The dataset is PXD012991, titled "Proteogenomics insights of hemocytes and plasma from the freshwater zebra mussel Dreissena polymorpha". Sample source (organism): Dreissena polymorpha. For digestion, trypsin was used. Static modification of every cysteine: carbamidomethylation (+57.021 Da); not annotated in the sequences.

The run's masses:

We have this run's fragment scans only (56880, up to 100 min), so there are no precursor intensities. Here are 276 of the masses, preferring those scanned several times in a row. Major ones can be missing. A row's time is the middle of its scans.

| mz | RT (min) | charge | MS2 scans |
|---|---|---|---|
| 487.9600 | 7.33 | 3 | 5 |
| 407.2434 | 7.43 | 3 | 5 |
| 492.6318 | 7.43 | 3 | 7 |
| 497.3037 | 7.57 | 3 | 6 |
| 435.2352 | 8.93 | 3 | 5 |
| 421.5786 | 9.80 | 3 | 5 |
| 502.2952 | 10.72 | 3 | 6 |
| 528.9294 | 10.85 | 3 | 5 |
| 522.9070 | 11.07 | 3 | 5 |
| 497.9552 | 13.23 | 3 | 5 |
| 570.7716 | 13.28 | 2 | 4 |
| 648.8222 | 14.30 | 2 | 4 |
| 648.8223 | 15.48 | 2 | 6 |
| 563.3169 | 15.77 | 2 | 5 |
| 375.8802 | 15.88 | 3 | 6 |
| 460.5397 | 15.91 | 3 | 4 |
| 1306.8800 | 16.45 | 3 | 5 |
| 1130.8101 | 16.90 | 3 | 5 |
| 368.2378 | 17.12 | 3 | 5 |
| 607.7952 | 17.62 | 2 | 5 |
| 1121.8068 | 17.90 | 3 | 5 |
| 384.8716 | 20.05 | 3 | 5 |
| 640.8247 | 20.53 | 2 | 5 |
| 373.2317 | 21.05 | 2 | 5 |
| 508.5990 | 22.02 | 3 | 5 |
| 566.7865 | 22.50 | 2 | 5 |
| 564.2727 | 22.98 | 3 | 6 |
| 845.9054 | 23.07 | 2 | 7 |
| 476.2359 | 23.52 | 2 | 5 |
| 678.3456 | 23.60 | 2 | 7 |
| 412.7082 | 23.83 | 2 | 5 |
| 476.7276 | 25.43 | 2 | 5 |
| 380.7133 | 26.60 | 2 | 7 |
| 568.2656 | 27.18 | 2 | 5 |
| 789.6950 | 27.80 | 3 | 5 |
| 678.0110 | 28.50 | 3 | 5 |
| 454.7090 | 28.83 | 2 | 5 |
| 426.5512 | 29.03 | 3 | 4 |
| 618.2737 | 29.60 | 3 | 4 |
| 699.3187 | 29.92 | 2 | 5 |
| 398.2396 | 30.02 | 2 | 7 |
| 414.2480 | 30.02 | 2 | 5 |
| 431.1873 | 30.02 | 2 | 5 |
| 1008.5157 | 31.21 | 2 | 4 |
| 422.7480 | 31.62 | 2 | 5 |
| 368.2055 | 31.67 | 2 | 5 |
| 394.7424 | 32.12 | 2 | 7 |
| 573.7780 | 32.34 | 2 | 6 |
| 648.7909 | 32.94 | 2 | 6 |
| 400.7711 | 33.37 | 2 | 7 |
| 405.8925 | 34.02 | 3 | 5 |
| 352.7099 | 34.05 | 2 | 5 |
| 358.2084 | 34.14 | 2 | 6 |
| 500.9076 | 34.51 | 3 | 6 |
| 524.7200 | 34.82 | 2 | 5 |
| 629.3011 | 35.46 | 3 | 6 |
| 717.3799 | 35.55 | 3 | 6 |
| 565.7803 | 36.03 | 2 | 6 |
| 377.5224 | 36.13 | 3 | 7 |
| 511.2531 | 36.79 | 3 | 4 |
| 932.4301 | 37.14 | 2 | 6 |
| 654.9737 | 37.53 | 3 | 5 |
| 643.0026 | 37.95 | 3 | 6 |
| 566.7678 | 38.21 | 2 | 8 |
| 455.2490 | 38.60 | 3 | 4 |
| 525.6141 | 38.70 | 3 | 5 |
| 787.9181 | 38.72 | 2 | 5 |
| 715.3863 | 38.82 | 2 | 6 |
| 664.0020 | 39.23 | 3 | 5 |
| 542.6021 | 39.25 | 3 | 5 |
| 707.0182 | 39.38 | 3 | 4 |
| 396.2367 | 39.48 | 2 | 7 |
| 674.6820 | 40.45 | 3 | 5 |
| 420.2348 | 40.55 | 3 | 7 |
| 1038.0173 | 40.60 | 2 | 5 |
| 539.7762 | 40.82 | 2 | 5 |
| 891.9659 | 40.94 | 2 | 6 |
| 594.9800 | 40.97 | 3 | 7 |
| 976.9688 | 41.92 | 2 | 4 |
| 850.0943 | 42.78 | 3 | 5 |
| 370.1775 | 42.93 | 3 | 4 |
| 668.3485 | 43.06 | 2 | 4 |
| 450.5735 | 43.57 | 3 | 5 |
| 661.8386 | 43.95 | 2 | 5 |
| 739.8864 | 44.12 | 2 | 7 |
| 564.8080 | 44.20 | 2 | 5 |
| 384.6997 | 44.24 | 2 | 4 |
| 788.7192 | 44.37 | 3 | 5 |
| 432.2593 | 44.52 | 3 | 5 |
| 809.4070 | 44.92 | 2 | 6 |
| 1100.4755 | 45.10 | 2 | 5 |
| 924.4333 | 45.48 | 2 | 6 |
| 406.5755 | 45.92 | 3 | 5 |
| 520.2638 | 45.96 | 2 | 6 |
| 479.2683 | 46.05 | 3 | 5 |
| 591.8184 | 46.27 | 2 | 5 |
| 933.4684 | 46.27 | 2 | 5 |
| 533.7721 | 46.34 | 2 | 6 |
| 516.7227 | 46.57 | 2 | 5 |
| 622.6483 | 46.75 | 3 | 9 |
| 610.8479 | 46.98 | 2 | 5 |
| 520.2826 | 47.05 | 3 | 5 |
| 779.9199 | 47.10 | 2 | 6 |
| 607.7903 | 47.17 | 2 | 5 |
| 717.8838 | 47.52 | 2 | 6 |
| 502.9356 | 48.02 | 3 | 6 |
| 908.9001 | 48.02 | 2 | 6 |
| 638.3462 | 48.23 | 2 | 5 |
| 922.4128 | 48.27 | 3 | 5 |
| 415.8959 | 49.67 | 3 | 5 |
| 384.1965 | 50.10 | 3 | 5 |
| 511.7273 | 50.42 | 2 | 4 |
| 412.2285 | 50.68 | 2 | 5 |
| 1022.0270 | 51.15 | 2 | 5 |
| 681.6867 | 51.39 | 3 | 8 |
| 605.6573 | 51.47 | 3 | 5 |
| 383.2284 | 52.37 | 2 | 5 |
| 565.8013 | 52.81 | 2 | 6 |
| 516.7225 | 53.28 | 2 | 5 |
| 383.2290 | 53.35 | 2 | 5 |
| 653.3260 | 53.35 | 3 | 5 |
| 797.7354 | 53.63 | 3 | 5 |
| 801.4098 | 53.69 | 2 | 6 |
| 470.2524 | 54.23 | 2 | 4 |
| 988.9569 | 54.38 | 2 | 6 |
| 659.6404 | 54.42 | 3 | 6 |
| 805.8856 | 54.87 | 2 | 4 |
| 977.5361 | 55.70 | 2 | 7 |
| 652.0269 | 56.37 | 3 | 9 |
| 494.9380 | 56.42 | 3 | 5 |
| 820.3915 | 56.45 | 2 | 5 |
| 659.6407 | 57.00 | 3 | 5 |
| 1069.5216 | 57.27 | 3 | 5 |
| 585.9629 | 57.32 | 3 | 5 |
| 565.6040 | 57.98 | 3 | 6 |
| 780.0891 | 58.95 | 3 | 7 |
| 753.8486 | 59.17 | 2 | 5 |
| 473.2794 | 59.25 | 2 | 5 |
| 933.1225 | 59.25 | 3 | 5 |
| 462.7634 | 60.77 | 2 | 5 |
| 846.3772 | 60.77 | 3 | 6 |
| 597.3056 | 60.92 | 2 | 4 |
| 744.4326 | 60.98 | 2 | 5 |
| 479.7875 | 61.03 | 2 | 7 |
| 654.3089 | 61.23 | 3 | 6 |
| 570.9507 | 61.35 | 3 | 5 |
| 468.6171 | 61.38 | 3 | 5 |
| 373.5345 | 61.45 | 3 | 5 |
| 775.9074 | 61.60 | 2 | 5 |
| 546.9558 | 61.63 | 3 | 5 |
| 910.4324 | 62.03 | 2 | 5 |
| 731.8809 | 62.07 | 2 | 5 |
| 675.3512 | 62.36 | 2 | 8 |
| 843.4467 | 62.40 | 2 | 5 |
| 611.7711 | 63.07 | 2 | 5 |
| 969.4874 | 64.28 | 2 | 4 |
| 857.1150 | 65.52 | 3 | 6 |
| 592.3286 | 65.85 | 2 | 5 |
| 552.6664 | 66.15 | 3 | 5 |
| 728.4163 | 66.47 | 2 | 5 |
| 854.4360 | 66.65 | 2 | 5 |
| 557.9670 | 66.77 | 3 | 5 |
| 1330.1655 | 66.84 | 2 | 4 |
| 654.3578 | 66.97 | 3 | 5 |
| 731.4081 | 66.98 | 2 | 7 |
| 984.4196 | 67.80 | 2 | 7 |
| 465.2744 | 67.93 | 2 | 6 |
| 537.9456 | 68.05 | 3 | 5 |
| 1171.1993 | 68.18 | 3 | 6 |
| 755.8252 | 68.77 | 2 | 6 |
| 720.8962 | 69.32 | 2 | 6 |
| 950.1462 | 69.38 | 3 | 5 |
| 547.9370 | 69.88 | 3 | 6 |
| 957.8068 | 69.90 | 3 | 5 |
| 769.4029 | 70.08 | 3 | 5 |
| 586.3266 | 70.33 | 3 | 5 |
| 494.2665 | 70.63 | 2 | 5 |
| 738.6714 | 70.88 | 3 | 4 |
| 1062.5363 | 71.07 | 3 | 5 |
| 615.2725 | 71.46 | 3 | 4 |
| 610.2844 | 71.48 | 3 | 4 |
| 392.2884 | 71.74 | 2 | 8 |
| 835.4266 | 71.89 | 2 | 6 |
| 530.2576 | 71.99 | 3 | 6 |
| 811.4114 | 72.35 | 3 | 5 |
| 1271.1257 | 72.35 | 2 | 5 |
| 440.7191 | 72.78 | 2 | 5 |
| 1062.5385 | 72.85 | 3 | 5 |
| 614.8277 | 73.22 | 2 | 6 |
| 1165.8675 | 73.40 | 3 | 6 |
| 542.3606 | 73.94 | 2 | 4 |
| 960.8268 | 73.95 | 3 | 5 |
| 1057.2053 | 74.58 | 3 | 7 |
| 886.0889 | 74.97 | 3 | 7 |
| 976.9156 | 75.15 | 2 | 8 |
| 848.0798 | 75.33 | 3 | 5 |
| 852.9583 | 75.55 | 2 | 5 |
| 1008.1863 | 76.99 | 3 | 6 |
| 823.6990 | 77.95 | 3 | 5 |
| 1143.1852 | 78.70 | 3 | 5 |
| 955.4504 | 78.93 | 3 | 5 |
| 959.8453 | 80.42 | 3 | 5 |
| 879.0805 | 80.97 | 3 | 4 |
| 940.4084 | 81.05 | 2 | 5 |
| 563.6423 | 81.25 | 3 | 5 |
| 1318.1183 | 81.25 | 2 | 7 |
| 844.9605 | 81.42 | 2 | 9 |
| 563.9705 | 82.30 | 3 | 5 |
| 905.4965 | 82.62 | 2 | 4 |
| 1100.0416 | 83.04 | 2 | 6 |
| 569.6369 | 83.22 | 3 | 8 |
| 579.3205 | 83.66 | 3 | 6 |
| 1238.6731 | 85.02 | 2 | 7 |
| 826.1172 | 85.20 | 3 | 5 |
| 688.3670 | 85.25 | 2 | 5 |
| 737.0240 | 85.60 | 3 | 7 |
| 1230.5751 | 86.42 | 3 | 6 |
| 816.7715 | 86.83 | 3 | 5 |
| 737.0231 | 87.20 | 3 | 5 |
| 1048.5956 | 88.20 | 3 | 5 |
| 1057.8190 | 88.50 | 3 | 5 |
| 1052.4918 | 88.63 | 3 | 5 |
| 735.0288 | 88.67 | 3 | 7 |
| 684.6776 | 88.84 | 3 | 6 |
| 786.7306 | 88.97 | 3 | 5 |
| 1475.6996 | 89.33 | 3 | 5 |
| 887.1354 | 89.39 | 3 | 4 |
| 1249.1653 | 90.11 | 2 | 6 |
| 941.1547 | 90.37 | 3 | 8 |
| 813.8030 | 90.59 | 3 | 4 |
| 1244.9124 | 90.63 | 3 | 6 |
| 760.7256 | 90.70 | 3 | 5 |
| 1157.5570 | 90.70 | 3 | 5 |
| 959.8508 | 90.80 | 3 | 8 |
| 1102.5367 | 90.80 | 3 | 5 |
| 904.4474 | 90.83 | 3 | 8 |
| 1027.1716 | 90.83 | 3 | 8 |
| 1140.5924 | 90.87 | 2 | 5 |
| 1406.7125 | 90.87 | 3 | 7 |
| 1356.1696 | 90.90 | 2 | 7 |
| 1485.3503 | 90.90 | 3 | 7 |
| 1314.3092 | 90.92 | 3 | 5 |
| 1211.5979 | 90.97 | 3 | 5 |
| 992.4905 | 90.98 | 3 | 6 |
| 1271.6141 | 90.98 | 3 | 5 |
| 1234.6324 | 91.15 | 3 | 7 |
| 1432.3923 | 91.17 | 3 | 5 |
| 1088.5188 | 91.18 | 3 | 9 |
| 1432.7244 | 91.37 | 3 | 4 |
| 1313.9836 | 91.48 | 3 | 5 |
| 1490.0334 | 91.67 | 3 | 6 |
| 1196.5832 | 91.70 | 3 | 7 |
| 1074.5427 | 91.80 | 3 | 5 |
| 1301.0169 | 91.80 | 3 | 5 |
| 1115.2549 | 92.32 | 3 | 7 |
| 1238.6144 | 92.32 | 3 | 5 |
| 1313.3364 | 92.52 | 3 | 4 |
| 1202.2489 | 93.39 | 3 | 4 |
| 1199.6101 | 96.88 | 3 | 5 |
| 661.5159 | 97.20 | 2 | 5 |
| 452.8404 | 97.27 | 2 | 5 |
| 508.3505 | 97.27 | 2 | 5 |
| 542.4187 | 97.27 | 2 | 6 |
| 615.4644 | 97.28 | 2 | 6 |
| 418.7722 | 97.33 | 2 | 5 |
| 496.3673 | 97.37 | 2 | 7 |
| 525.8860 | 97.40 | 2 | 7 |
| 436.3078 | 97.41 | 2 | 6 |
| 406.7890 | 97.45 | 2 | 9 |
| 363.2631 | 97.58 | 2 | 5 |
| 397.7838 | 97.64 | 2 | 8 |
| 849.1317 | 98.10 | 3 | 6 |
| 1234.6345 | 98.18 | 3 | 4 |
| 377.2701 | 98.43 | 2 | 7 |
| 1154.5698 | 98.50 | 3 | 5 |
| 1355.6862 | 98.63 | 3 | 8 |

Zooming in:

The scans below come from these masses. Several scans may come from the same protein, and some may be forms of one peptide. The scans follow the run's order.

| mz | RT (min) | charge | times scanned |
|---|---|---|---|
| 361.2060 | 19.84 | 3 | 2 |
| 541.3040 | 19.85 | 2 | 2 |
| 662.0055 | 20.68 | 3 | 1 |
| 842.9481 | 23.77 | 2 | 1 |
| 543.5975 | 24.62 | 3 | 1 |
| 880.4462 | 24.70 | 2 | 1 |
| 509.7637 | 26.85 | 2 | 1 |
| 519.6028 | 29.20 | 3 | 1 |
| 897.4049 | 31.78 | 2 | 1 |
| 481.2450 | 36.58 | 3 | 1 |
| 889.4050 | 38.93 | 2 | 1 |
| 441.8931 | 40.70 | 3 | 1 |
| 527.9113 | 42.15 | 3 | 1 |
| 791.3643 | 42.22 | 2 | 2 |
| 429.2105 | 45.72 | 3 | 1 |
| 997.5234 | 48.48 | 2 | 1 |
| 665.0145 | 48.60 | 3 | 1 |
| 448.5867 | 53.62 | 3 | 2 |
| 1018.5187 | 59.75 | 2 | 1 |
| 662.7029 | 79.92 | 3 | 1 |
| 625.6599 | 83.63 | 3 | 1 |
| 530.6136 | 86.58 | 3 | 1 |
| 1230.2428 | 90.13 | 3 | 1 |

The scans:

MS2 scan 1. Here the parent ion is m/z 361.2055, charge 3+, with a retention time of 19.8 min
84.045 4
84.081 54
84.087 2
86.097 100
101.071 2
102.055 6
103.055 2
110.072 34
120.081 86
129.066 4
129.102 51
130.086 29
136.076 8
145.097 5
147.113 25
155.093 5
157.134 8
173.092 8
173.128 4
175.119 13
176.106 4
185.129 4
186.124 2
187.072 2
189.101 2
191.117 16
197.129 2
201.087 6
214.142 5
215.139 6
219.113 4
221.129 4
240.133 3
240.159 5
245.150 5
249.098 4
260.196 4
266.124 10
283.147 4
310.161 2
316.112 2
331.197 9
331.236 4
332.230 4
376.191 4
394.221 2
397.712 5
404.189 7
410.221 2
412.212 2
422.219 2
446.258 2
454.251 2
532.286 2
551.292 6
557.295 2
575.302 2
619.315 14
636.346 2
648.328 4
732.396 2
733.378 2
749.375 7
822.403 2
Leading candidate: HQKLEDALK, probability 99%
Protein: SH3 domain-containing protein (DPMN_194384, A0A9D3XYY4)
Peak labels: y1 = 147.113, y2 = 260.196, y3 = 331.236, y4 = 446.258, y5 = 575.302, b2 = 266.124, b3 = 394.221, b5 = 636.346, b6++ = 376.191, b7 = 822.403, y1-H2O = 129.102, y1-NH3 = 130.086, y5-H2O = 557.295, b2-NH3 = 249.098, b3-NH3++ = 189.101, b4-H2O++ = 245.150, b5-NH3 = 619.315, b5-NH3++ = 310.161, internal EDA = 316.112, Imm-E-H2O = 84.045, Imm-K-NH3 = 84.081, Imm-L/I = 86.097, Imm-Q = 101.071, Imm-E = 102.055, Imm-H = 110.072

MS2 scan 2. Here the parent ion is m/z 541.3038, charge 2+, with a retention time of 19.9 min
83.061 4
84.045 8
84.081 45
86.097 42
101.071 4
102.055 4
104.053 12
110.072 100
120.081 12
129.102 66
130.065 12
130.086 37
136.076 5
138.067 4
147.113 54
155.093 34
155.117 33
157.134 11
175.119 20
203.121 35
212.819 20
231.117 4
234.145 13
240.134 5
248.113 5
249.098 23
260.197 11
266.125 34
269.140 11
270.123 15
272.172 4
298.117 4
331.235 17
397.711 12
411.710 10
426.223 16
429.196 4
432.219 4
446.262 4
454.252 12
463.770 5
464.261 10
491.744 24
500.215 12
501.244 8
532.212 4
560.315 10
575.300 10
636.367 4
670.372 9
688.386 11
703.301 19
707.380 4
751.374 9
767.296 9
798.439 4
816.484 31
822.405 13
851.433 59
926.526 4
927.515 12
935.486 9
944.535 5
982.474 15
Same neutral mass as scan 1, in a different charge state and at about the same time. Recurring here: that scan's b2, b7, y1, y2, y3, y4 and y5.
Leading candidate: HQKLEDALK, probability 99%
Protein: SH3 domain-containing protein (DPMN_194384, A0A9D3XYY4)
Peak labels: y1 = 147.113, y2 = 260.197, y3 = 331.235, y4 = 446.262, y5 = 575.300, y6 = 688.386, y7 = 816.484, y8 = 944.535, b2 = 266.125, b6 = 751.374, b7 = 822.405, b7++ = 411.710, b8 = 935.486, y1-H2O = 129.102, y1-NH3 = 130.086, y6-H2O = 670.372, y8-H2O = 926.526, y8-NH3 = 927.515, y8-H2O++ = 463.770, y8-NH3++ = 464.261, b2-H2O = 248.113, b2-NH3 = 249.098, internal LEDA = 429.196, Imm-E-H2O = 84.045, Imm-K-NH3 = 84.081, Imm-L/I = 86.097, Imm-Q = 101.071, Imm-E = 102.055, Imm-H = 110.072

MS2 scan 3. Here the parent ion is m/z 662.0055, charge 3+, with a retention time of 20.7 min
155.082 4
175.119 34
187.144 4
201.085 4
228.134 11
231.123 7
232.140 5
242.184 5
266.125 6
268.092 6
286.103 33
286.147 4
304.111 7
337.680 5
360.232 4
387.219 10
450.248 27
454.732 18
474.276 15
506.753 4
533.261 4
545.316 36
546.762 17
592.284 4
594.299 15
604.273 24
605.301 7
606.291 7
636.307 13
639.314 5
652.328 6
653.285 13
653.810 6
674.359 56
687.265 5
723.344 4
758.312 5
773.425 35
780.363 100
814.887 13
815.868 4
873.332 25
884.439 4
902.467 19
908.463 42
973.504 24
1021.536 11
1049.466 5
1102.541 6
Leading candidate: VQKHQNFEAEVEANKGR, probability 99%
Protein: SH3 domain-containing protein (DPMN_194384, A0A9D3XYY4)
Peak labels: y1 = 175.119, y2 = 232.140, y3 = 360.232, y4 = 474.276, y5 = 545.316, y6 = 674.359, y6++ = 337.680, y7 = 773.425, y7++ = 387.219, y8 = 902.467, y9 = 973.504, y10 = 1102.541, y14++ = 814.887, b2 = 228.134, b10++ = 606.291, b9-NH3++ = 533.261
Probably co-isolated: DSTLKGEYQQR/2 at m/z 662.83, with b3 = 304.111, y4 = 594.299, y5 = 723.344, y6 = 780.363, y8 = 1021.536

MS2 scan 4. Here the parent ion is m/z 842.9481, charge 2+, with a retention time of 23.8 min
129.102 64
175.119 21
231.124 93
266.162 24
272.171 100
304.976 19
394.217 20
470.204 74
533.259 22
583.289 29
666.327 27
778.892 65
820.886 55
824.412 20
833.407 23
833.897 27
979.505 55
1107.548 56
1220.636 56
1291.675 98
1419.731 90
Leading candidate: KHQALQAELAGHEPR, probability 99%
Protein: SH3 domain-containing protein (DPMN_194384, A0A9D3XYY4)
Peak labels: y1 = 175.119, y2 = 272.171, y6 = 666.327, y9 = 979.505, y10 = 1107.548, y11 = 1220.636, y12 = 1291.675, y13 = 1419.731, y14++ = 778.892, b2 = 266.162, b3 = 394.217

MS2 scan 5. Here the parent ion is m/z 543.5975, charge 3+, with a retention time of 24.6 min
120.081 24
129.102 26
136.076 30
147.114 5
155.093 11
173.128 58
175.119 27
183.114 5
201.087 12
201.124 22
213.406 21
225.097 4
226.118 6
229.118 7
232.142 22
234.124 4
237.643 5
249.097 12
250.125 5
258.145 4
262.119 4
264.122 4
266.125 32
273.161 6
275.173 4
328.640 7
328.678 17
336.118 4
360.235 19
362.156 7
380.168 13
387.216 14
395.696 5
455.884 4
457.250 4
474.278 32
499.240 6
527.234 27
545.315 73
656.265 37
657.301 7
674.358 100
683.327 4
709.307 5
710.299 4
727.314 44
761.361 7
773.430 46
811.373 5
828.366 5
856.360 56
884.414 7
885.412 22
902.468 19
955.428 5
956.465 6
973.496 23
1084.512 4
Relative to scan 3, the neutral mass is about 355.22 Da lighter. The peaks in common include that scan's y3, y4, y5, y6, y7, y7++, y8 and y9.
Leading candidate: HQNFEAEVEANKGR, probability 99%
Protein: SH3 domain-containing protein (DPMN_194384, A0A9D3XYY4)
Peak labels: y1 = 175.119, y2 = 232.142, y3 = 360.235, y4 = 474.278, y4++ = 237.643, y5 = 545.315, y5++ = 273.161, y6 = 674.358, y7 = 773.430, y7++ = 387.216, y8 = 902.468, y9 = 973.496, b2 = 266.125, b3 = 380.168, b4 = 527.234, b4++ = 264.122, b5++ = 328.640, b6 = 727.314, b7 = 856.360, b8 = 955.428, y4-NH3 = 457.250, y6-H2O++ = 328.678, b2-NH3 = 249.097, b3-H2O = 362.156, b6-H2O = 709.307, a4 = 499.240, a7 = 828.366, internal EA = 201.087, internal EV-CO = 201.124, internal EV = 229.118, internal NF-CO = 234.124, internal NF = 262.119, Imm-F = 120.081

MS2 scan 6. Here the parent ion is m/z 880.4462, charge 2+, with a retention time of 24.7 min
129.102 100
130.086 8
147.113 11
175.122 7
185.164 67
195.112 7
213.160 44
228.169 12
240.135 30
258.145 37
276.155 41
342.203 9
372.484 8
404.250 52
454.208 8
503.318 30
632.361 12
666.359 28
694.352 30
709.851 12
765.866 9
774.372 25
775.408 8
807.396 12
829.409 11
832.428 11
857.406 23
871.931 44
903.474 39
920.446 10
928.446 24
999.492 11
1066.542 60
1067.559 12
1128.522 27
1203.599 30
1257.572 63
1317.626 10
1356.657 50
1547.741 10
Leading candidate: LVETNHYAAEEVKEK, probability 99%
Protein: SH3 domain-containing protein (DPMN_194384, A0A9D3XYY4)
Peak labels: y1 = 147.113, y2 = 276.155, y3 = 404.250, y4 = 503.318, y5 = 632.361, y8 = 903.474, y9 = 1066.542, y10 = 1203.599, y11 = 1317.626, y12++ = 709.851, y13 = 1547.741, y13++ = 774.372, b2 = 213.160, b3 = 342.203, b6 = 694.352, b7 = 857.406, b8 = 928.446, b9 = 999.492, b10 = 1128.522, b11 = 1257.572, b12 = 1356.657, b14++ = 807.396, y1-H2O = 129.102, y1-NH3 = 130.086, y2-H2O = 258.145, y13-NH3++ = 765.866, a2 = 185.164, a6 = 666.359, parent-NH3++ = 871.931, internal VK = 228.169

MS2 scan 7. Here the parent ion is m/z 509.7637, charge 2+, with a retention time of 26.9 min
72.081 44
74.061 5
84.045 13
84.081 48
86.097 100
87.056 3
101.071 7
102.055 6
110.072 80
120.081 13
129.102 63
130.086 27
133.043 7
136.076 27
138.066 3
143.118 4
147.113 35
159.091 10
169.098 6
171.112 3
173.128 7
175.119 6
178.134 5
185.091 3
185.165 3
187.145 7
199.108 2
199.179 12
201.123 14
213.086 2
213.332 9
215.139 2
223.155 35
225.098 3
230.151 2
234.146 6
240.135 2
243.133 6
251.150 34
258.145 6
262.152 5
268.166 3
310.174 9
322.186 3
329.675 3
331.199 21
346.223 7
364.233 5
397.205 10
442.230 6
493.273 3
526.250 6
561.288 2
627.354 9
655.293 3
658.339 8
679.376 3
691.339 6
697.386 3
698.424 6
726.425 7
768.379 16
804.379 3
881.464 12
Leading candidate: HLLEESYK, probability 99%
Protein: SH3 domain-containing protein (DPMN_194384, A0A9D3XYY4)
Peak labels: y1 = 147.113, y2 = 310.174, y3 = 397.205, y4 = 526.250, y5 = 655.293, y6 = 768.379, y7 = 881.464, b2 = 251.150, b3 = 364.233, b4 = 493.273, y1-H2O = 129.102, y1-NH3 = 130.086, b3-H2O = 346.223, b6-H2O = 691.339, a2 = 223.155, internal LE-CO = 215.139, internal LE = 243.133, Imm-E-H2O = 84.045, Imm-K-NH3 = 84.081, Imm-L/I = 86.097, Imm-E = 102.055, Imm-H = 110.072, Imm-Y = 136.076

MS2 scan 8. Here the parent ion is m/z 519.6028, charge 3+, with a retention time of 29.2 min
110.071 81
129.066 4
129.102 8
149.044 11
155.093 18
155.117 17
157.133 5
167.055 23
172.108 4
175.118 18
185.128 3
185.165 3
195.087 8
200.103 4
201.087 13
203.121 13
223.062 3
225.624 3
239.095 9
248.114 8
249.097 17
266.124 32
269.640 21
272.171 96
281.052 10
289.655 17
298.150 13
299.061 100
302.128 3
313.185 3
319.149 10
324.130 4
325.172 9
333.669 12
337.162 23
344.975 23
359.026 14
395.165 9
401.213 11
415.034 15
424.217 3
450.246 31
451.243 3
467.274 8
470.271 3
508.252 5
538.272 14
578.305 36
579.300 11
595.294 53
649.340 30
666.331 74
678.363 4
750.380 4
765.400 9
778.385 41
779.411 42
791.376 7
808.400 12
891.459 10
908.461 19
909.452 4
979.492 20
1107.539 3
Against scan 4, this peptide measures about 128.10 Da lighter. Shared peaks include that scan's y1, y2, y6, y9 and y10. Shifted by that mass: scan 4's b3 to 266.124 (b2 here).
Leading candidate: HQALQAELAGHEPR, probability 99%
Protein: SH3 domain-containing protein (DPMN_194384, A0A9D3XYY4)
Peak labels: y1 = 175.118, y2 = 272.171, y3 = 401.213, y4 = 538.272, y4++ = 269.640, y5 = 595.294, y5++ = 298.150, y6 = 666.331, y6++ = 333.669, y7 = 779.411, y8 = 908.461, y9 = 979.492, y10 = 1107.539, b2 = 266.124, b3 = 337.162, b4 = 450.246, b4++ = 225.624, b5 = 578.305, b5++ = 289.655, b6 = 649.340, b6++ = 325.172, b7 = 778.385, b8 = 891.459, b2-H2O = 248.114, b2-NH3 = 249.097, b3-H2O = 319.149, internal AG = 129.066, internal AL-CO = 157.133, internal QA-CO = 172.108, internal AL = 185.128, internal GH = 195.087, internal QA = 200.103, internal AE = 201.087, internal QAL = 313.185, internal GHE = 324.130, internal AGHE = 395.165, Imm-H = 110.071

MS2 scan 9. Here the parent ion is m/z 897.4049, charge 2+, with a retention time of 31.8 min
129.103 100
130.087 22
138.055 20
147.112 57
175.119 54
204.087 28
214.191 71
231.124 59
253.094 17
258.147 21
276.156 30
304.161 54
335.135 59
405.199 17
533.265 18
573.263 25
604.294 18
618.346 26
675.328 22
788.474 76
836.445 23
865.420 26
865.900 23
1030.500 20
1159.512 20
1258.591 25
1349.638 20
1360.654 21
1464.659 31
Leading candidate: KHDDFEM[Oxidation]SLAAQEEK, probability 90%
Protein: SH3 domain-containing protein (DPMN_194384, A0A9D3XYY4)
Peak labels: y1 = 147.112, y2 = 276.156, y3 = 405.199, y4 = 533.265, y5 = 604.294, y6 = 675.328, y1-H2O = 129.103, y1-NH3 = 130.087, y2-H2O = 258.147, y13-CH4SO = 1464.659

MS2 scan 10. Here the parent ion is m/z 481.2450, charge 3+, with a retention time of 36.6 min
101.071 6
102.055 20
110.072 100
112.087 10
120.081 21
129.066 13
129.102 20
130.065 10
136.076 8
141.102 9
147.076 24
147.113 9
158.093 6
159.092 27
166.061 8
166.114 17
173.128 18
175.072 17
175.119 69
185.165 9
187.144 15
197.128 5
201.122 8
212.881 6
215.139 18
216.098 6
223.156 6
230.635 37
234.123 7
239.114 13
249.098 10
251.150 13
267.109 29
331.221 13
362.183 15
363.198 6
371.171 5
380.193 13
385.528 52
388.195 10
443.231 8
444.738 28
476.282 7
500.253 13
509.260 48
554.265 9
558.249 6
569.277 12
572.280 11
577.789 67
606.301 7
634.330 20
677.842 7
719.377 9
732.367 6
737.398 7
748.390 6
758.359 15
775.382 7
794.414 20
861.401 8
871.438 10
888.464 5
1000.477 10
Leading candidate: SSLHELWEERR, probability 99%
Protein: SH3 domain-containing protein (DPMN_194384, A0A9D3XYY4)
Peak labels: y1 = 175.119, y2 = 331.221, y2++ = 166.114, y3++ = 230.635, y5 = 775.382, y5++ = 388.195, y6 = 888.464, y6++ = 444.738, y7++ = 509.260, y8++ = 577.789, y8+++ = 385.528, y9++ = 634.330, y10++ = 677.842, b2 = 175.072, y1-NH3 = 158.093, y3-NH3 = 443.231, y4-NH3 = 572.280, y5-NH3 = 758.359, y6-NH3 = 871.438, y7-NH3 = 1000.477, y7-H2O++ = 500.253, y8-NH3++ = 569.277, a2 = 147.076, internal SL-CO = 173.128, internal SL = 201.122, internal LH-CO = 223.156, internal HE-CO = 239.114, internal HE-H2O = 249.098, internal LH = 251.150, internal HE = 267.109, internal LHE-H2O = 362.183, internal LHE = 380.193, Imm-E = 102.055, Imm-H = 110.072, Imm-R-NH3 = 112.087, Imm-W = 159.092

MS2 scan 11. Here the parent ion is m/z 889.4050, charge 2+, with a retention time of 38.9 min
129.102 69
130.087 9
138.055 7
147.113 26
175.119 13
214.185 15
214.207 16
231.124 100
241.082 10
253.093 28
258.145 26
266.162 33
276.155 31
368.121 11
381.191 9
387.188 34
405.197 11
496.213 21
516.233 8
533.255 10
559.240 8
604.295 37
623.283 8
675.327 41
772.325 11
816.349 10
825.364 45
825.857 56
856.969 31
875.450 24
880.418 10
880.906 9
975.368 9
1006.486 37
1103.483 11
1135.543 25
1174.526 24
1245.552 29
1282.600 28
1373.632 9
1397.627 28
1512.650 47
Relative to scan 9, this peptide measures about 16.00 Da lighter. The peaks in common include scan 9's y1, y2, y3, y4, y5 and y6.
Leading candidate: KHDDFEMSLAAQEEK, probability 99%
Protein: SH3 domain-containing protein (DPMN_194384, A0A9D3XYY4)
Peak labels: y1 = 147.113, y2 = 276.155, y3 = 405.197, y4 = 533.255, y5 = 604.295, y6 = 675.327, y8 = 875.450, y9 = 1006.486, y10 = 1135.543, y11 = 1282.600, y12 = 1397.627, y13 = 1512.650, y14++ = 825.364, b2 = 266.162, b3 = 381.191, b4 = 496.213, b6 = 772.325, b9 = 1103.483, b10 = 1174.526, b11 = 1245.552, b11++ = 623.283, b12 = 1373.632, b14++ = 816.349, y1-H2O = 129.102, y1-NH3 = 130.087, y2-H2O = 258.145, y3-H2O = 387.188, y4-NH3 = 516.233, parent-NH3++ = 880.906, internal HD = 253.093, internal HDD = 368.121

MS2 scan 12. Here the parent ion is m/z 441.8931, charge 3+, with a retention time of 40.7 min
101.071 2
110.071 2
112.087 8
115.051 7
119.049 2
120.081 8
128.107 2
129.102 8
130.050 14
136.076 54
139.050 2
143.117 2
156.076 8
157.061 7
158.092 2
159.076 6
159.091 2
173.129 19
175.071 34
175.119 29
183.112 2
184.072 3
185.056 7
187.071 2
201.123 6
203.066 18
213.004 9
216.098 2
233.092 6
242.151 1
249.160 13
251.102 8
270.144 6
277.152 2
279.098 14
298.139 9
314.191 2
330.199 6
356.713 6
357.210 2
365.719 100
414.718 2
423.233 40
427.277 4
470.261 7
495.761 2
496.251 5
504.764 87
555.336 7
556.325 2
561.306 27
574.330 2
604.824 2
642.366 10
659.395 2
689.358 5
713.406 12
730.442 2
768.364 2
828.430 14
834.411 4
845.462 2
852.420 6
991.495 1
Leading candidate: DSLYDASQLRR, probability 99%
Protein: SH3 domain-containing protein (DPMN_194384, A0A9D3XYY4)
Peak labels: y1 = 175.119, y5 = 659.395, y5++ = 330.199, y6++ = 365.719, y7 = 845.462, y7++ = 423.233, y8++ = 504.764, y9++ = 561.306, y10++ = 604.824, b2 = 203.066, y1-NH3 = 158.092, y2-NH3 = 314.191, y3-NH3 = 427.277, y4-NH3 = 555.336, y5-NH3 = 642.366, y6-NH3 = 713.406, y6-H2O++ = 356.713, y6-NH3++ = 357.210, y7-NH3 = 828.430, y7-NH3++ = 414.718, y8-NH3 = 991.495, y8-H2O++ = 495.761, y8-NH3++ = 496.251, b2-H2O = 185.056, b3-H2O = 298.139, a2 = 175.071, internal AS = 159.076, internal SL-CO = 173.129, internal SL-H2O = 183.112, internal DA = 187.071, internal SL = 201.123, internal SQ = 216.098, internal QL = 242.151, internal LY-CO = 249.160, internal YD-CO = 251.102, internal LY = 277.152, internal YD = 279.098, Imm-Q = 101.071, Imm-R-NH3 = 112.087, Imm-Y = 136.076

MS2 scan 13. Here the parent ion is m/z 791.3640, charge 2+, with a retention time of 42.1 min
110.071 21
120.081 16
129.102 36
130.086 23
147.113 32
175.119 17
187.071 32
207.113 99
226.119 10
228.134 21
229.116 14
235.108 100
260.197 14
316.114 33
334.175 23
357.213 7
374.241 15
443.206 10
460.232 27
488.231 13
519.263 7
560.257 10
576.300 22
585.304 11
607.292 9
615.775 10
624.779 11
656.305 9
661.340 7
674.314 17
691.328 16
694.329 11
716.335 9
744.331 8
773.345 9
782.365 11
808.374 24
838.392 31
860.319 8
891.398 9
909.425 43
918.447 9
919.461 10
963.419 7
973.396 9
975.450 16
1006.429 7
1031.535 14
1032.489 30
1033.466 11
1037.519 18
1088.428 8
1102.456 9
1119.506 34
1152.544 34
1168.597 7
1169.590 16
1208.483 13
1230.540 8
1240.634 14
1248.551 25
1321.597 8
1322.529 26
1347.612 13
Leading candidate: SFVESGHFDSDNIK, probability 99%
Protein: SH3 domain-containing protein (DPMN_194384, A0A9D3XYY4)
Peak labels: y1 = 147.113, y2 = 260.197, y3 = 374.241, y5 = 576.300, y6 = 691.328, y7 = 838.392, y8 = 975.450, y8++ = 488.231, y10 = 1119.506, y10++ = 560.257, y11 = 1248.551, y11++ = 624.779, y12 = 1347.612, y12++ = 674.314, b2 = 235.108, b3 = 334.175, b7 = 744.331, b8 = 891.398, b9 = 1006.429, b11 = 1208.483, b12 = 1322.529, y1-H2O = 129.102, y1-NH3 = 130.086, y3-NH3 = 357.213, y11-H2O = 1230.540, y11-H2O++ = 615.775, a2 = 207.113, a7 = 716.335, parent-H2O++ = 782.365, internal VE = 229.116, Imm-H = 110.071, Imm-F = 120.081
Probably co-isolated: AGVLAHLEEERDLK/2 at m/z 790.43, with b3 = 228.134, y7 = 918.447, y8 = 1031.535, y9 = 1168.597

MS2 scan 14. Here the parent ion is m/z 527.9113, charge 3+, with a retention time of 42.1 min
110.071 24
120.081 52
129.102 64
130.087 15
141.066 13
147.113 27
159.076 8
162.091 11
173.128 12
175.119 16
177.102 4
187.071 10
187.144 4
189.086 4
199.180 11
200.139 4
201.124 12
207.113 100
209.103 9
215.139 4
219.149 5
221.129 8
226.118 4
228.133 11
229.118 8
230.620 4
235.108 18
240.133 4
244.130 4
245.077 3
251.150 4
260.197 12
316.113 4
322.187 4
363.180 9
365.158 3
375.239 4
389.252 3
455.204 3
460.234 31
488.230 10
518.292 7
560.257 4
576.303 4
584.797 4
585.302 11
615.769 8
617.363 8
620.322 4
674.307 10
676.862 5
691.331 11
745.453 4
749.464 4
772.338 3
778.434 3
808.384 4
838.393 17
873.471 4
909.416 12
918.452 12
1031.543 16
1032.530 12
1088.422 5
Same neutral mass as scan 13, at another charge and at about the same time. The peaks in common include that scan's y1, y2, y5, y6, y7, y8++, y10++ and y12++.
Leading candidate: SFVESGHFDSDNIK, probability 99%
Protein: SH3 domain-containing protein (DPMN_194384, A0A9D3XYY4)
Peak labels: y1 = 147.113, y2 = 260.197, y5 = 576.303, y6 = 691.331, y7 = 838.393, y8++ = 488.230, y10++ = 560.257, y12++ = 674.307, b2 = 235.108, y1-H2O = 129.102, y1-NH3 = 130.087, y11-H2O++ = 615.769, a2 = 207.113, internal NI-CO = 200.139, internal VE-CO = 201.124, internal NI = 228.133, internal VE = 229.118, Imm-H = 110.071, Imm-F = 120.081

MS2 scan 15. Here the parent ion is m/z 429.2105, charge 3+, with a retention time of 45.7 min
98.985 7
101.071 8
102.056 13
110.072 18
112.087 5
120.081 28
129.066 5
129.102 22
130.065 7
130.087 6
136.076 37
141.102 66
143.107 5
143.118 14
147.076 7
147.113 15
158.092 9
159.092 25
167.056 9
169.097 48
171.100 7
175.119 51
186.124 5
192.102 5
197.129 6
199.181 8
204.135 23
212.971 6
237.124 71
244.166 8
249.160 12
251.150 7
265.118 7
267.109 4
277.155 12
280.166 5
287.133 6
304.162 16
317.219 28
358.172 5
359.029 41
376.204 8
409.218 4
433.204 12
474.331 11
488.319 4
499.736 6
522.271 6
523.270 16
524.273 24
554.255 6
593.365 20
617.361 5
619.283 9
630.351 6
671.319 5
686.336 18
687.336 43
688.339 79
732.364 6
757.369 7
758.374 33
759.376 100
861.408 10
Relative to scan 10, this peptide measures about 156.10 Da lighter. The peaks in common include scan 10's y1. Moved by the same mass, divided by the ion's charge: scan 10's y5 to 619.283 (y4 here), y6 to 732.364 (y5 here), y8++ to 499.736 (y7++ here).
Leading candidate: SSLHELWEER, probability 99%
Protein: SH3 domain-containing protein (DPMN_194384, A0A9D3XYY4)
Peak labels: y1 = 175.119, y2 = 304.162, y3 = 433.204, y4 = 619.283, y5 = 732.364, y6 = 861.408, y7++ = 499.736, b5 = 554.255, y1-NH3 = 158.092, y2-NH3 = 287.133, y5-NH3++ = 358.172, a2 = 147.076, Imm-E = 102.056, Imm-H = 110.072, Imm-R-NH3 = 112.087, Imm-W = 159.092

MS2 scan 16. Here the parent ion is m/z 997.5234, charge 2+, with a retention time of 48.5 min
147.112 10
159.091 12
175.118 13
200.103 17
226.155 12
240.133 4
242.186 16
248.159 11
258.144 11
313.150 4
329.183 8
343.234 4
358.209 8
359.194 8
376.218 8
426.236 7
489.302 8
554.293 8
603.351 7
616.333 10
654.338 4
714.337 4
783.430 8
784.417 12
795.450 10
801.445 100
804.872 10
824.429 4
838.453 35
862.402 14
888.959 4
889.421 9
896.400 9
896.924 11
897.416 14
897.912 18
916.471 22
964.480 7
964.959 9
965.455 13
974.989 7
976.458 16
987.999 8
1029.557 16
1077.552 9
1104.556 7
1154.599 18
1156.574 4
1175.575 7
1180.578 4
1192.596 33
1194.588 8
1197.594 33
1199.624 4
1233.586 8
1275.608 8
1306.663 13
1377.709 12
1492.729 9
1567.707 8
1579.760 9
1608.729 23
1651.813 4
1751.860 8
Leading candidate: LKTASDANYLDPTNLQTK at M+1, probability 99%
Protein: SH3 domain-containing protein (DPMN_194384, A0A9D3XYY4)
Peak labels: y1 = 147.112, y2 = 248.159, y3 = 376.218, y4 = 489.302, y5 = 603.351, y7 = 801.445, y8 = 916.471, y9 = 1029.557, y11 = 1306.663, y12 = 1377.709, y13 = 1492.729, y14 = 1579.760, y16 = 1751.860, b2 = 242.186, b3 = 343.234, b6 = 616.333, b9 = 964.480, b10 = 1077.552, b11 = 1192.596, y3-H2O = 358.209, y3-NH3 = 359.194, y7-H2O = 783.430, y7-NH3 = 784.417, b11-NH3 = 1175.575, parent-H2O++ = 987.999, internal PTN = 313.150, internal TNL = 329.183, internal PTNL = 426.236, internal PTNLQ = 554.293

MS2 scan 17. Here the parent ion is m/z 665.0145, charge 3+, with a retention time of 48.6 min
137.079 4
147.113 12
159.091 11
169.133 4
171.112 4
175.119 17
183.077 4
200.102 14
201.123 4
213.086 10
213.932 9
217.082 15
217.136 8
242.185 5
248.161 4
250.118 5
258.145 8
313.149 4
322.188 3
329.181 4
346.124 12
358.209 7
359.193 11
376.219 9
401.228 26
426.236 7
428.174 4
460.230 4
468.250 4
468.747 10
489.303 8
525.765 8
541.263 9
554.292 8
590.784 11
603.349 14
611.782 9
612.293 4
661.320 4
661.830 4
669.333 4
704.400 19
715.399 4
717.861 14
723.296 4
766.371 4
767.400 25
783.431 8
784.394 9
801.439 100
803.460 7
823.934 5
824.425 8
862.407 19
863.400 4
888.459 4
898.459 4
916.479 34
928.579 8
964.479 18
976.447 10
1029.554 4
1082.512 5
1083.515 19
Leading candidate: LKTASDANYLDPTNLQTK, probability 99%
Protein: SH3 domain-containing protein (DPMN_194384, A0A9D3XYY4)
Peak labels: y1 = 147.113, y2 = 248.161, y3 = 376.219, y4 = 489.303, y5 = 603.349, y6 = 704.400, y7 = 801.439, y7++ = 401.228, y8 = 916.479, y9 = 1029.554, b2 = 242.185, b9 = 964.479, y3-H2O = 358.209, y3-NH3 = 359.193, y7-H2O = 783.431, y8-H2O = 898.459, b8-NH3 = 784.394, internal DP = 213.086, internal PTN = 313.149, internal TNL = 329.181, internal PTNL = 426.236, internal PTNLQ = 554.292

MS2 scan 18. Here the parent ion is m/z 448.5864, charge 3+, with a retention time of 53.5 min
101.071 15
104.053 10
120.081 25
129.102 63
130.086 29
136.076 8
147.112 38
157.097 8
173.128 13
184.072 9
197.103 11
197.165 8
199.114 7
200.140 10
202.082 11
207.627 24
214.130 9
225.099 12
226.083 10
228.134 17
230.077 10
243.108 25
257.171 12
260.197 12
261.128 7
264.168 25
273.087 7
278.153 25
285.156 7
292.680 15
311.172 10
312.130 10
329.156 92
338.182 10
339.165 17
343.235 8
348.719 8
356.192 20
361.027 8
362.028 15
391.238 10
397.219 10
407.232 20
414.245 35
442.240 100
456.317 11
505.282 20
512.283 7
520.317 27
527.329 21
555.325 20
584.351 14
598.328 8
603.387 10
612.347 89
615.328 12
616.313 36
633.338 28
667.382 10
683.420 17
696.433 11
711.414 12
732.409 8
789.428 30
Leading candidate: GRDLIGVQNLMK, probability 99%
Protein: SH3 domain-containing protein (DPMN_194384, A0A9D3XYY4)
Peak labels: y1 = 147.112, y2 = 278.153, y3 = 391.238, y4 = 505.282, y5 = 633.338, y6 = 732.409, y7 = 789.428, b2 = 214.130, b3 = 329.156, b4 = 442.240, b5 = 555.325, b6 = 612.347, b7 = 711.414, y1-H2O = 129.102, y1-NH3 = 130.086, y2-NH3 = 261.128, y5-NH3 = 616.313, b2-NH3 = 197.103, b3-NH3 = 312.130, a4 = 414.245, a5 = 527.329, a6 = 584.351, a7 = 683.420, internal GV = 157.097, internal VQ-CO = 200.140, internal VQ = 228.134, internal QN = 243.108, internal GVQ = 285.156, internal QNL = 356.192, Imm-Q = 101.071, Imm-M = 104.053

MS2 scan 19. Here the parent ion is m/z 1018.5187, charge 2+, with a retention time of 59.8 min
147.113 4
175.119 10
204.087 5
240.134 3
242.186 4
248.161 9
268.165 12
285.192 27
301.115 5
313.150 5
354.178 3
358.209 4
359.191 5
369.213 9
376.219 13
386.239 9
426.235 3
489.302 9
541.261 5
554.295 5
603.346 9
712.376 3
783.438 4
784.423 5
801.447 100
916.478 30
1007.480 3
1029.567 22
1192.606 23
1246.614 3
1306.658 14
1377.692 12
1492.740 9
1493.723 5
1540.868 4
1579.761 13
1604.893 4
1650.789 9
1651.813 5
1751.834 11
Relative to scan 17, the neutral mass is about 43.00 Da heavier. Shared peaks include that scan's y1, y2, y3, y4, y5, y7, y8 and y9. Moved by the same mass: that scan's b2 to 285.192, b9 to 1007.480.
Leading candidate: LK[Carbamyl]TASDANYLDPTNLQTK, probability 90%
Protein: SH3 domain-containing protein (DPMN_194384, A0A9D3XYY4)
Peak labels: y1 = 147.113, y2 = 248.161, y3 = 376.219, y4 = 489.302, y5 = 603.346, y7 = 801.447, y8 = 916.478, y9 = 1029.567, y10 = 1192.606, y11 = 1306.658, y12 = 1377.692, y13 = 1492.740, y14 = 1579.761, y15 = 1650.789, y16 = 1751.834, b2 = 285.192, b3 = 386.239, b9 = 1007.480, y3-H2O = 358.209, y3-NH3 = 359.191, y7-H2O = 783.438, y7-NH3 = 784.423, b2-NH3 = 268.165, b3-NH3 = 369.213, internal DAN = 301.115, internal PTN = 313.150, internal PTNL = 426.235, internal PTNLQ = 554.295

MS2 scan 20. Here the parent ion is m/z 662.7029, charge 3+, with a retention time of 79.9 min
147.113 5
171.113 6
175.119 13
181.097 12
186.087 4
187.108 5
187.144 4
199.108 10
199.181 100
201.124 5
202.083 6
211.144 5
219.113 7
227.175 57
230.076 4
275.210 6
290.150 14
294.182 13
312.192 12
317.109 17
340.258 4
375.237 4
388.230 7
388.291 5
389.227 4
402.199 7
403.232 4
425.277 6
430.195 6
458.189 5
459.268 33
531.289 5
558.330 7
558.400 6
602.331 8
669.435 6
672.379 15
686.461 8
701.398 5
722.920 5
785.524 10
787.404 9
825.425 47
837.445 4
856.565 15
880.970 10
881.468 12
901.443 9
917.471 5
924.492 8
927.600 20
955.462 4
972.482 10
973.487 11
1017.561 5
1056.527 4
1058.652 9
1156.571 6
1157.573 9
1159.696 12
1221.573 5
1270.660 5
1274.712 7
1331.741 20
Leading candidate: LLSGGNLGDTMAAVQGLLKK, probability 90%
Protein: a variant or close relative of SH3 domain-containing protein (DPMN_194384, A0A9D3XYY4)
Peak labels: y1 = 147.113, y2 = 275.210, y3 = 388.291, y5 = 558.400, y6 = 686.461, y7 = 785.524, y8 = 856.565, y9 = 927.600, y10 = 1058.652, y11 = 1159.696, y12 = 1274.712, y13 = 1331.741, y14++ = 722.920, b2 = 227.175, y6-NH3 = 669.435, a2 = 199.181, internal LG = 171.113, internal QG = 186.087, internal LS = 201.124, internal SGG = 202.083

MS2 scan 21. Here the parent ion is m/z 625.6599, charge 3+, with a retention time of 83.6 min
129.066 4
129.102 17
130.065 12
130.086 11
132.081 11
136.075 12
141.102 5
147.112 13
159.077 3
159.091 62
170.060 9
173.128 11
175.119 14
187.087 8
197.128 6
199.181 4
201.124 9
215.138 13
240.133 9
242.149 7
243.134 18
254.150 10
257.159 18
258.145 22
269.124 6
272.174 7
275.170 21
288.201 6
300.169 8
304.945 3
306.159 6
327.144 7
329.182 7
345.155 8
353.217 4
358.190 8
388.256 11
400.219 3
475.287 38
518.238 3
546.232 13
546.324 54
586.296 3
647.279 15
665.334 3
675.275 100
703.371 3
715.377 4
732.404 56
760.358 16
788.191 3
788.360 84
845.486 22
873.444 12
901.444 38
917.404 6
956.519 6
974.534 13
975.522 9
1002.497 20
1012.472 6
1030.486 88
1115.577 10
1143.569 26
Leading candidate: ERMEEILELWASLQK, probability 99%
Protein: SH3 domain-containing protein (DPMN_194384, A0A9D3XYY4)
Peak labels: y1 = 147.112, y2 = 275.170, y3 = 388.256, y4 = 475.287, y5 = 546.324, y6 = 732.404, y7 = 845.486, y8 = 974.534, b4 = 546.232, b5 = 675.275, b6 = 788.360, b7 = 901.444, b8 = 1030.486, b9 = 1143.569, b10++ = 665.334, y1-H2O = 129.102, y1-NH3 = 130.086, y2-H2O = 257.159, y2-NH3 = 258.145, y6-NH3 = 715.377, y6-NH3++ = 358.190, y8-H2O = 956.519, b2-NH3 = 269.124, b8-H2O = 1012.472, a4 = 518.238, a5 = 647.279, a7 = 873.444, a8 = 1002.497, a9 = 1115.577, internal AS = 159.077, internal SL-CO = 173.128, internal SL = 201.124, internal EI-CO = 215.138, internal LQ = 242.149, internal EI = 243.134, internal LW-CO = 272.174, internal LW = 300.169, internal WAS-H2O = 327.144, internal SLQ = 329.182, internal WAS = 345.155, internal ASLQ = 400.219, Imm-W = 159.091

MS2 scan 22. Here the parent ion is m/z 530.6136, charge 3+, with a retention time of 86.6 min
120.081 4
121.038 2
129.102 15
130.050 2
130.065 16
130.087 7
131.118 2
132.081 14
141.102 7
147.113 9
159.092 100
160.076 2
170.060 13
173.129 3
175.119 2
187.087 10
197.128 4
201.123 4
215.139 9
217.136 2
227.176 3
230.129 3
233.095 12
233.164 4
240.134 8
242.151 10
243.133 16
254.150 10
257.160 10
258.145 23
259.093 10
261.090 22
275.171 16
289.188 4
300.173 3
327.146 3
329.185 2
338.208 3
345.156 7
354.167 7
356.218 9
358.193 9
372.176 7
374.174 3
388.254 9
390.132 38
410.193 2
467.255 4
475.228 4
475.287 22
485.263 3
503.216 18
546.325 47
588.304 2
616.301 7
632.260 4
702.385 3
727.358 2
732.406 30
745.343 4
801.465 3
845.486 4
Relative to scan 21, the neutral mass is about 285.14 Da lighter. Shared peaks include that scan's y1, y2, y3, y4, y5, y6 and y7. Moved by the same mass: that scan's b4 to 261.090 (b2 here), b5 to 390.132 (b3 here), b6 to 503.216 (b4 here), b7 to 616.301 (b5 here), b8 to 745.343 (b6 here).
Leading candidate: MEEILELWASLQK, probability 99%
Protein: SH3 domain-containing protein (DPMN_194384, A0A9D3XYY4)
Peak labels: y1 = 147.113, y2 = 275.171, y3 = 388.254, y4 = 475.287, y5 = 546.325, y6 = 732.406, y7 = 845.486, b2 = 261.090, b3 = 390.132, b4 = 503.216, b5 = 616.301, b6 = 745.343, y1-H2O = 129.102, y1-NH3 = 130.087, y2-H2O = 257.160, y2-NH3 = 258.145, y6-NH3++ = 358.193, a2 = 233.095, a5 = 588.304, internal SL-CO = 173.129, internal SL = 201.123, internal EI-CO = 215.139, internal IL = 227.176, internal LQ = 242.151, internal EI = 243.133, internal EE = 259.093, internal LW = 300.173, internal WAS-H2O = 327.146, internal EIL-H2O = 338.208, internal WAS = 345.156, internal EEI-H2O = 354.167, internal EIL = 356.218, internal EEI = 372.176, internal EEIL = 485.263, Imm-W = 159.092

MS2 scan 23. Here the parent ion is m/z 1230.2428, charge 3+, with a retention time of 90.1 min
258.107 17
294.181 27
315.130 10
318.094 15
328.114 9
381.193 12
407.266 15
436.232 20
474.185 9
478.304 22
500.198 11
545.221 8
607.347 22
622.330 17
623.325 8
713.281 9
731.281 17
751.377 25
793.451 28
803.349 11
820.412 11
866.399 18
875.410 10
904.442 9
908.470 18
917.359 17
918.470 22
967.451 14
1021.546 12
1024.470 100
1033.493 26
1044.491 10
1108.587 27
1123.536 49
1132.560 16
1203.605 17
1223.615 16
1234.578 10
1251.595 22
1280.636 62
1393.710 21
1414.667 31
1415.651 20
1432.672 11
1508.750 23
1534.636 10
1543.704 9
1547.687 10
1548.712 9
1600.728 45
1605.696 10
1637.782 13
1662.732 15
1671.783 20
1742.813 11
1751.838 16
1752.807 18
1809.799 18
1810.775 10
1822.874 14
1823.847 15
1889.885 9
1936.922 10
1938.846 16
Leading candidate: DTEQADAWMTKQEAFLANEDLGDSLDSVEALFK at M+1, probability 95%
Protein: SH3 domain-containing protein (DPMN_194384, A0A9D3XYY4)
Peak labels: y2 = 294.181, y3 = 407.266, y4 = 478.304, y5 = 607.347, y7 = 793.451, y8 = 908.470, y9 = 1021.546, y10 = 1108.587, y11 = 1223.615, y12 = 1280.636, y13 = 1393.710, y14 = 1508.750, y15 = 1637.782, y16 = 1751.838, y17 = 1822.874, y30++ = 1671.783, b4 = 474.185, b5 = 545.221, b7 = 731.281, b8 = 917.359, b13 = 1534.636, b14 = 1605.696, b14++ = 803.349, y19-NH3++ = 1033.493, b3-H2O = 328.114, b7-H2O = 713.281, internal EQ = 258.107, internal QAD = 315.130

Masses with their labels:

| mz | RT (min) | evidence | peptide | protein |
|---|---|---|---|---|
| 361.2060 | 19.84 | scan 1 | HQKLEDALK | SH3 domain-containing protein (A0A9D3XYY4) |
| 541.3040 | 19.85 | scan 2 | HQKLEDALK | SH3 domain-containing protein (A0A9D3XYY4) |
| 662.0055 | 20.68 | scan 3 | VQKHQNFEAEVEANKGR | SH3 domain-containing protein (A0A9D3XYY4) |
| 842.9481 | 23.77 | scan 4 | KHQALQAELAGHEPR | SH3 domain-containing protein (A0A9D3XYY4) |
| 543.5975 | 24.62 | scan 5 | HQNFEAEVEANKGR | SH3 domain-containing protein (A0A9D3XYY4) |
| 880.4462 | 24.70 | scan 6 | LVETNHYAAEEVKEK | SH3 domain-containing protein (A0A9D3XYY4) |
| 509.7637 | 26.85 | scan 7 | HLLEESYK | SH3 domain-containing protein (A0A9D3XYY4) |
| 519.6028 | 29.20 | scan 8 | HQALQAELAGHEPR | SH3 domain-containing protein (A0A9D3XYY4) |
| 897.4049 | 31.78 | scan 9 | KHDDFEM[Oxidation]SLAAQEEK | SH3 domain-containing protein (A0A9D3XYY4) |
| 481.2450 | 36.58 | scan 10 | SSLHELWEERR | SH3 domain-containing protein (A0A9D3XYY4) |
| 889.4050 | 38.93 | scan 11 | KHDDFEMSLAAQEEK | SH3 domain-containing protein (A0A9D3XYY4) |
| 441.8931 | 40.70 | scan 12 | DSLYDASQLRR | SH3 domain-containing protein (A0A9D3XYY4) |
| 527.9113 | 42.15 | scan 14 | SFVESGHFDSDNIK | SH3 domain-containing protein (A0A9D3XYY4) |
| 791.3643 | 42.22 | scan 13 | SFVESGHFDSDNIK | SH3 domain-containing protein (A0A9D3XYY4) |
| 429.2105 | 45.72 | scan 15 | SSLHELWEER | SH3 domain-containing protein (A0A9D3XYY4) |
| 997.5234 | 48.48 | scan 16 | LKTASDANYLDPTNLQTK at M+1 | SH3 domain-containing protein (A0A9D3XYY4) |
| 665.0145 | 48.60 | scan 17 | LKTASDANYLDPTNLQTK | SH3 domain-containing protein (A0A9D3XYY4) |
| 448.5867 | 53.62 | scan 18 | GRDLIGVQNLMK | SH3 domain-containing protein (A0A9D3XYY4) |
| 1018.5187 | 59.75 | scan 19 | LK[Carbamyl]TASDANYLDPTNLQTK | SH3 domain-containing protein (A0A9D3XYY4) |
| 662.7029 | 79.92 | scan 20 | LLSGGNLGDTMAAVQGLLKK | a variant or close relative of SH3 domain-containing protein (A0A9D3XYY4) |
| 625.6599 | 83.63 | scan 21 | ERMEEILELWASLQK | SH3 domain-containing protein (A0A9D3XYY4) |
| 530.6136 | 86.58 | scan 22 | MEEILELWASLQK | SH3 domain-containing protein (A0A9D3XYY4) |
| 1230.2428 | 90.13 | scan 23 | DTEQADAWMTKQEAFLANEDLGDSLDSVEALFK at M+1 | SH3 domain-containing protein (A0A9D3XYY4) |

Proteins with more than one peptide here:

- Scans 1, 2, 3, 4, 5, 6, 7, 8, 9, 10, 11, 12, 13, 14, 15, 16, 17, 18, 19, 20, 21, 22 and 23: 18 peptides of SH3 domain-containing protein (DPMN_194384, A0A9D3XYY4) or of its close relatives.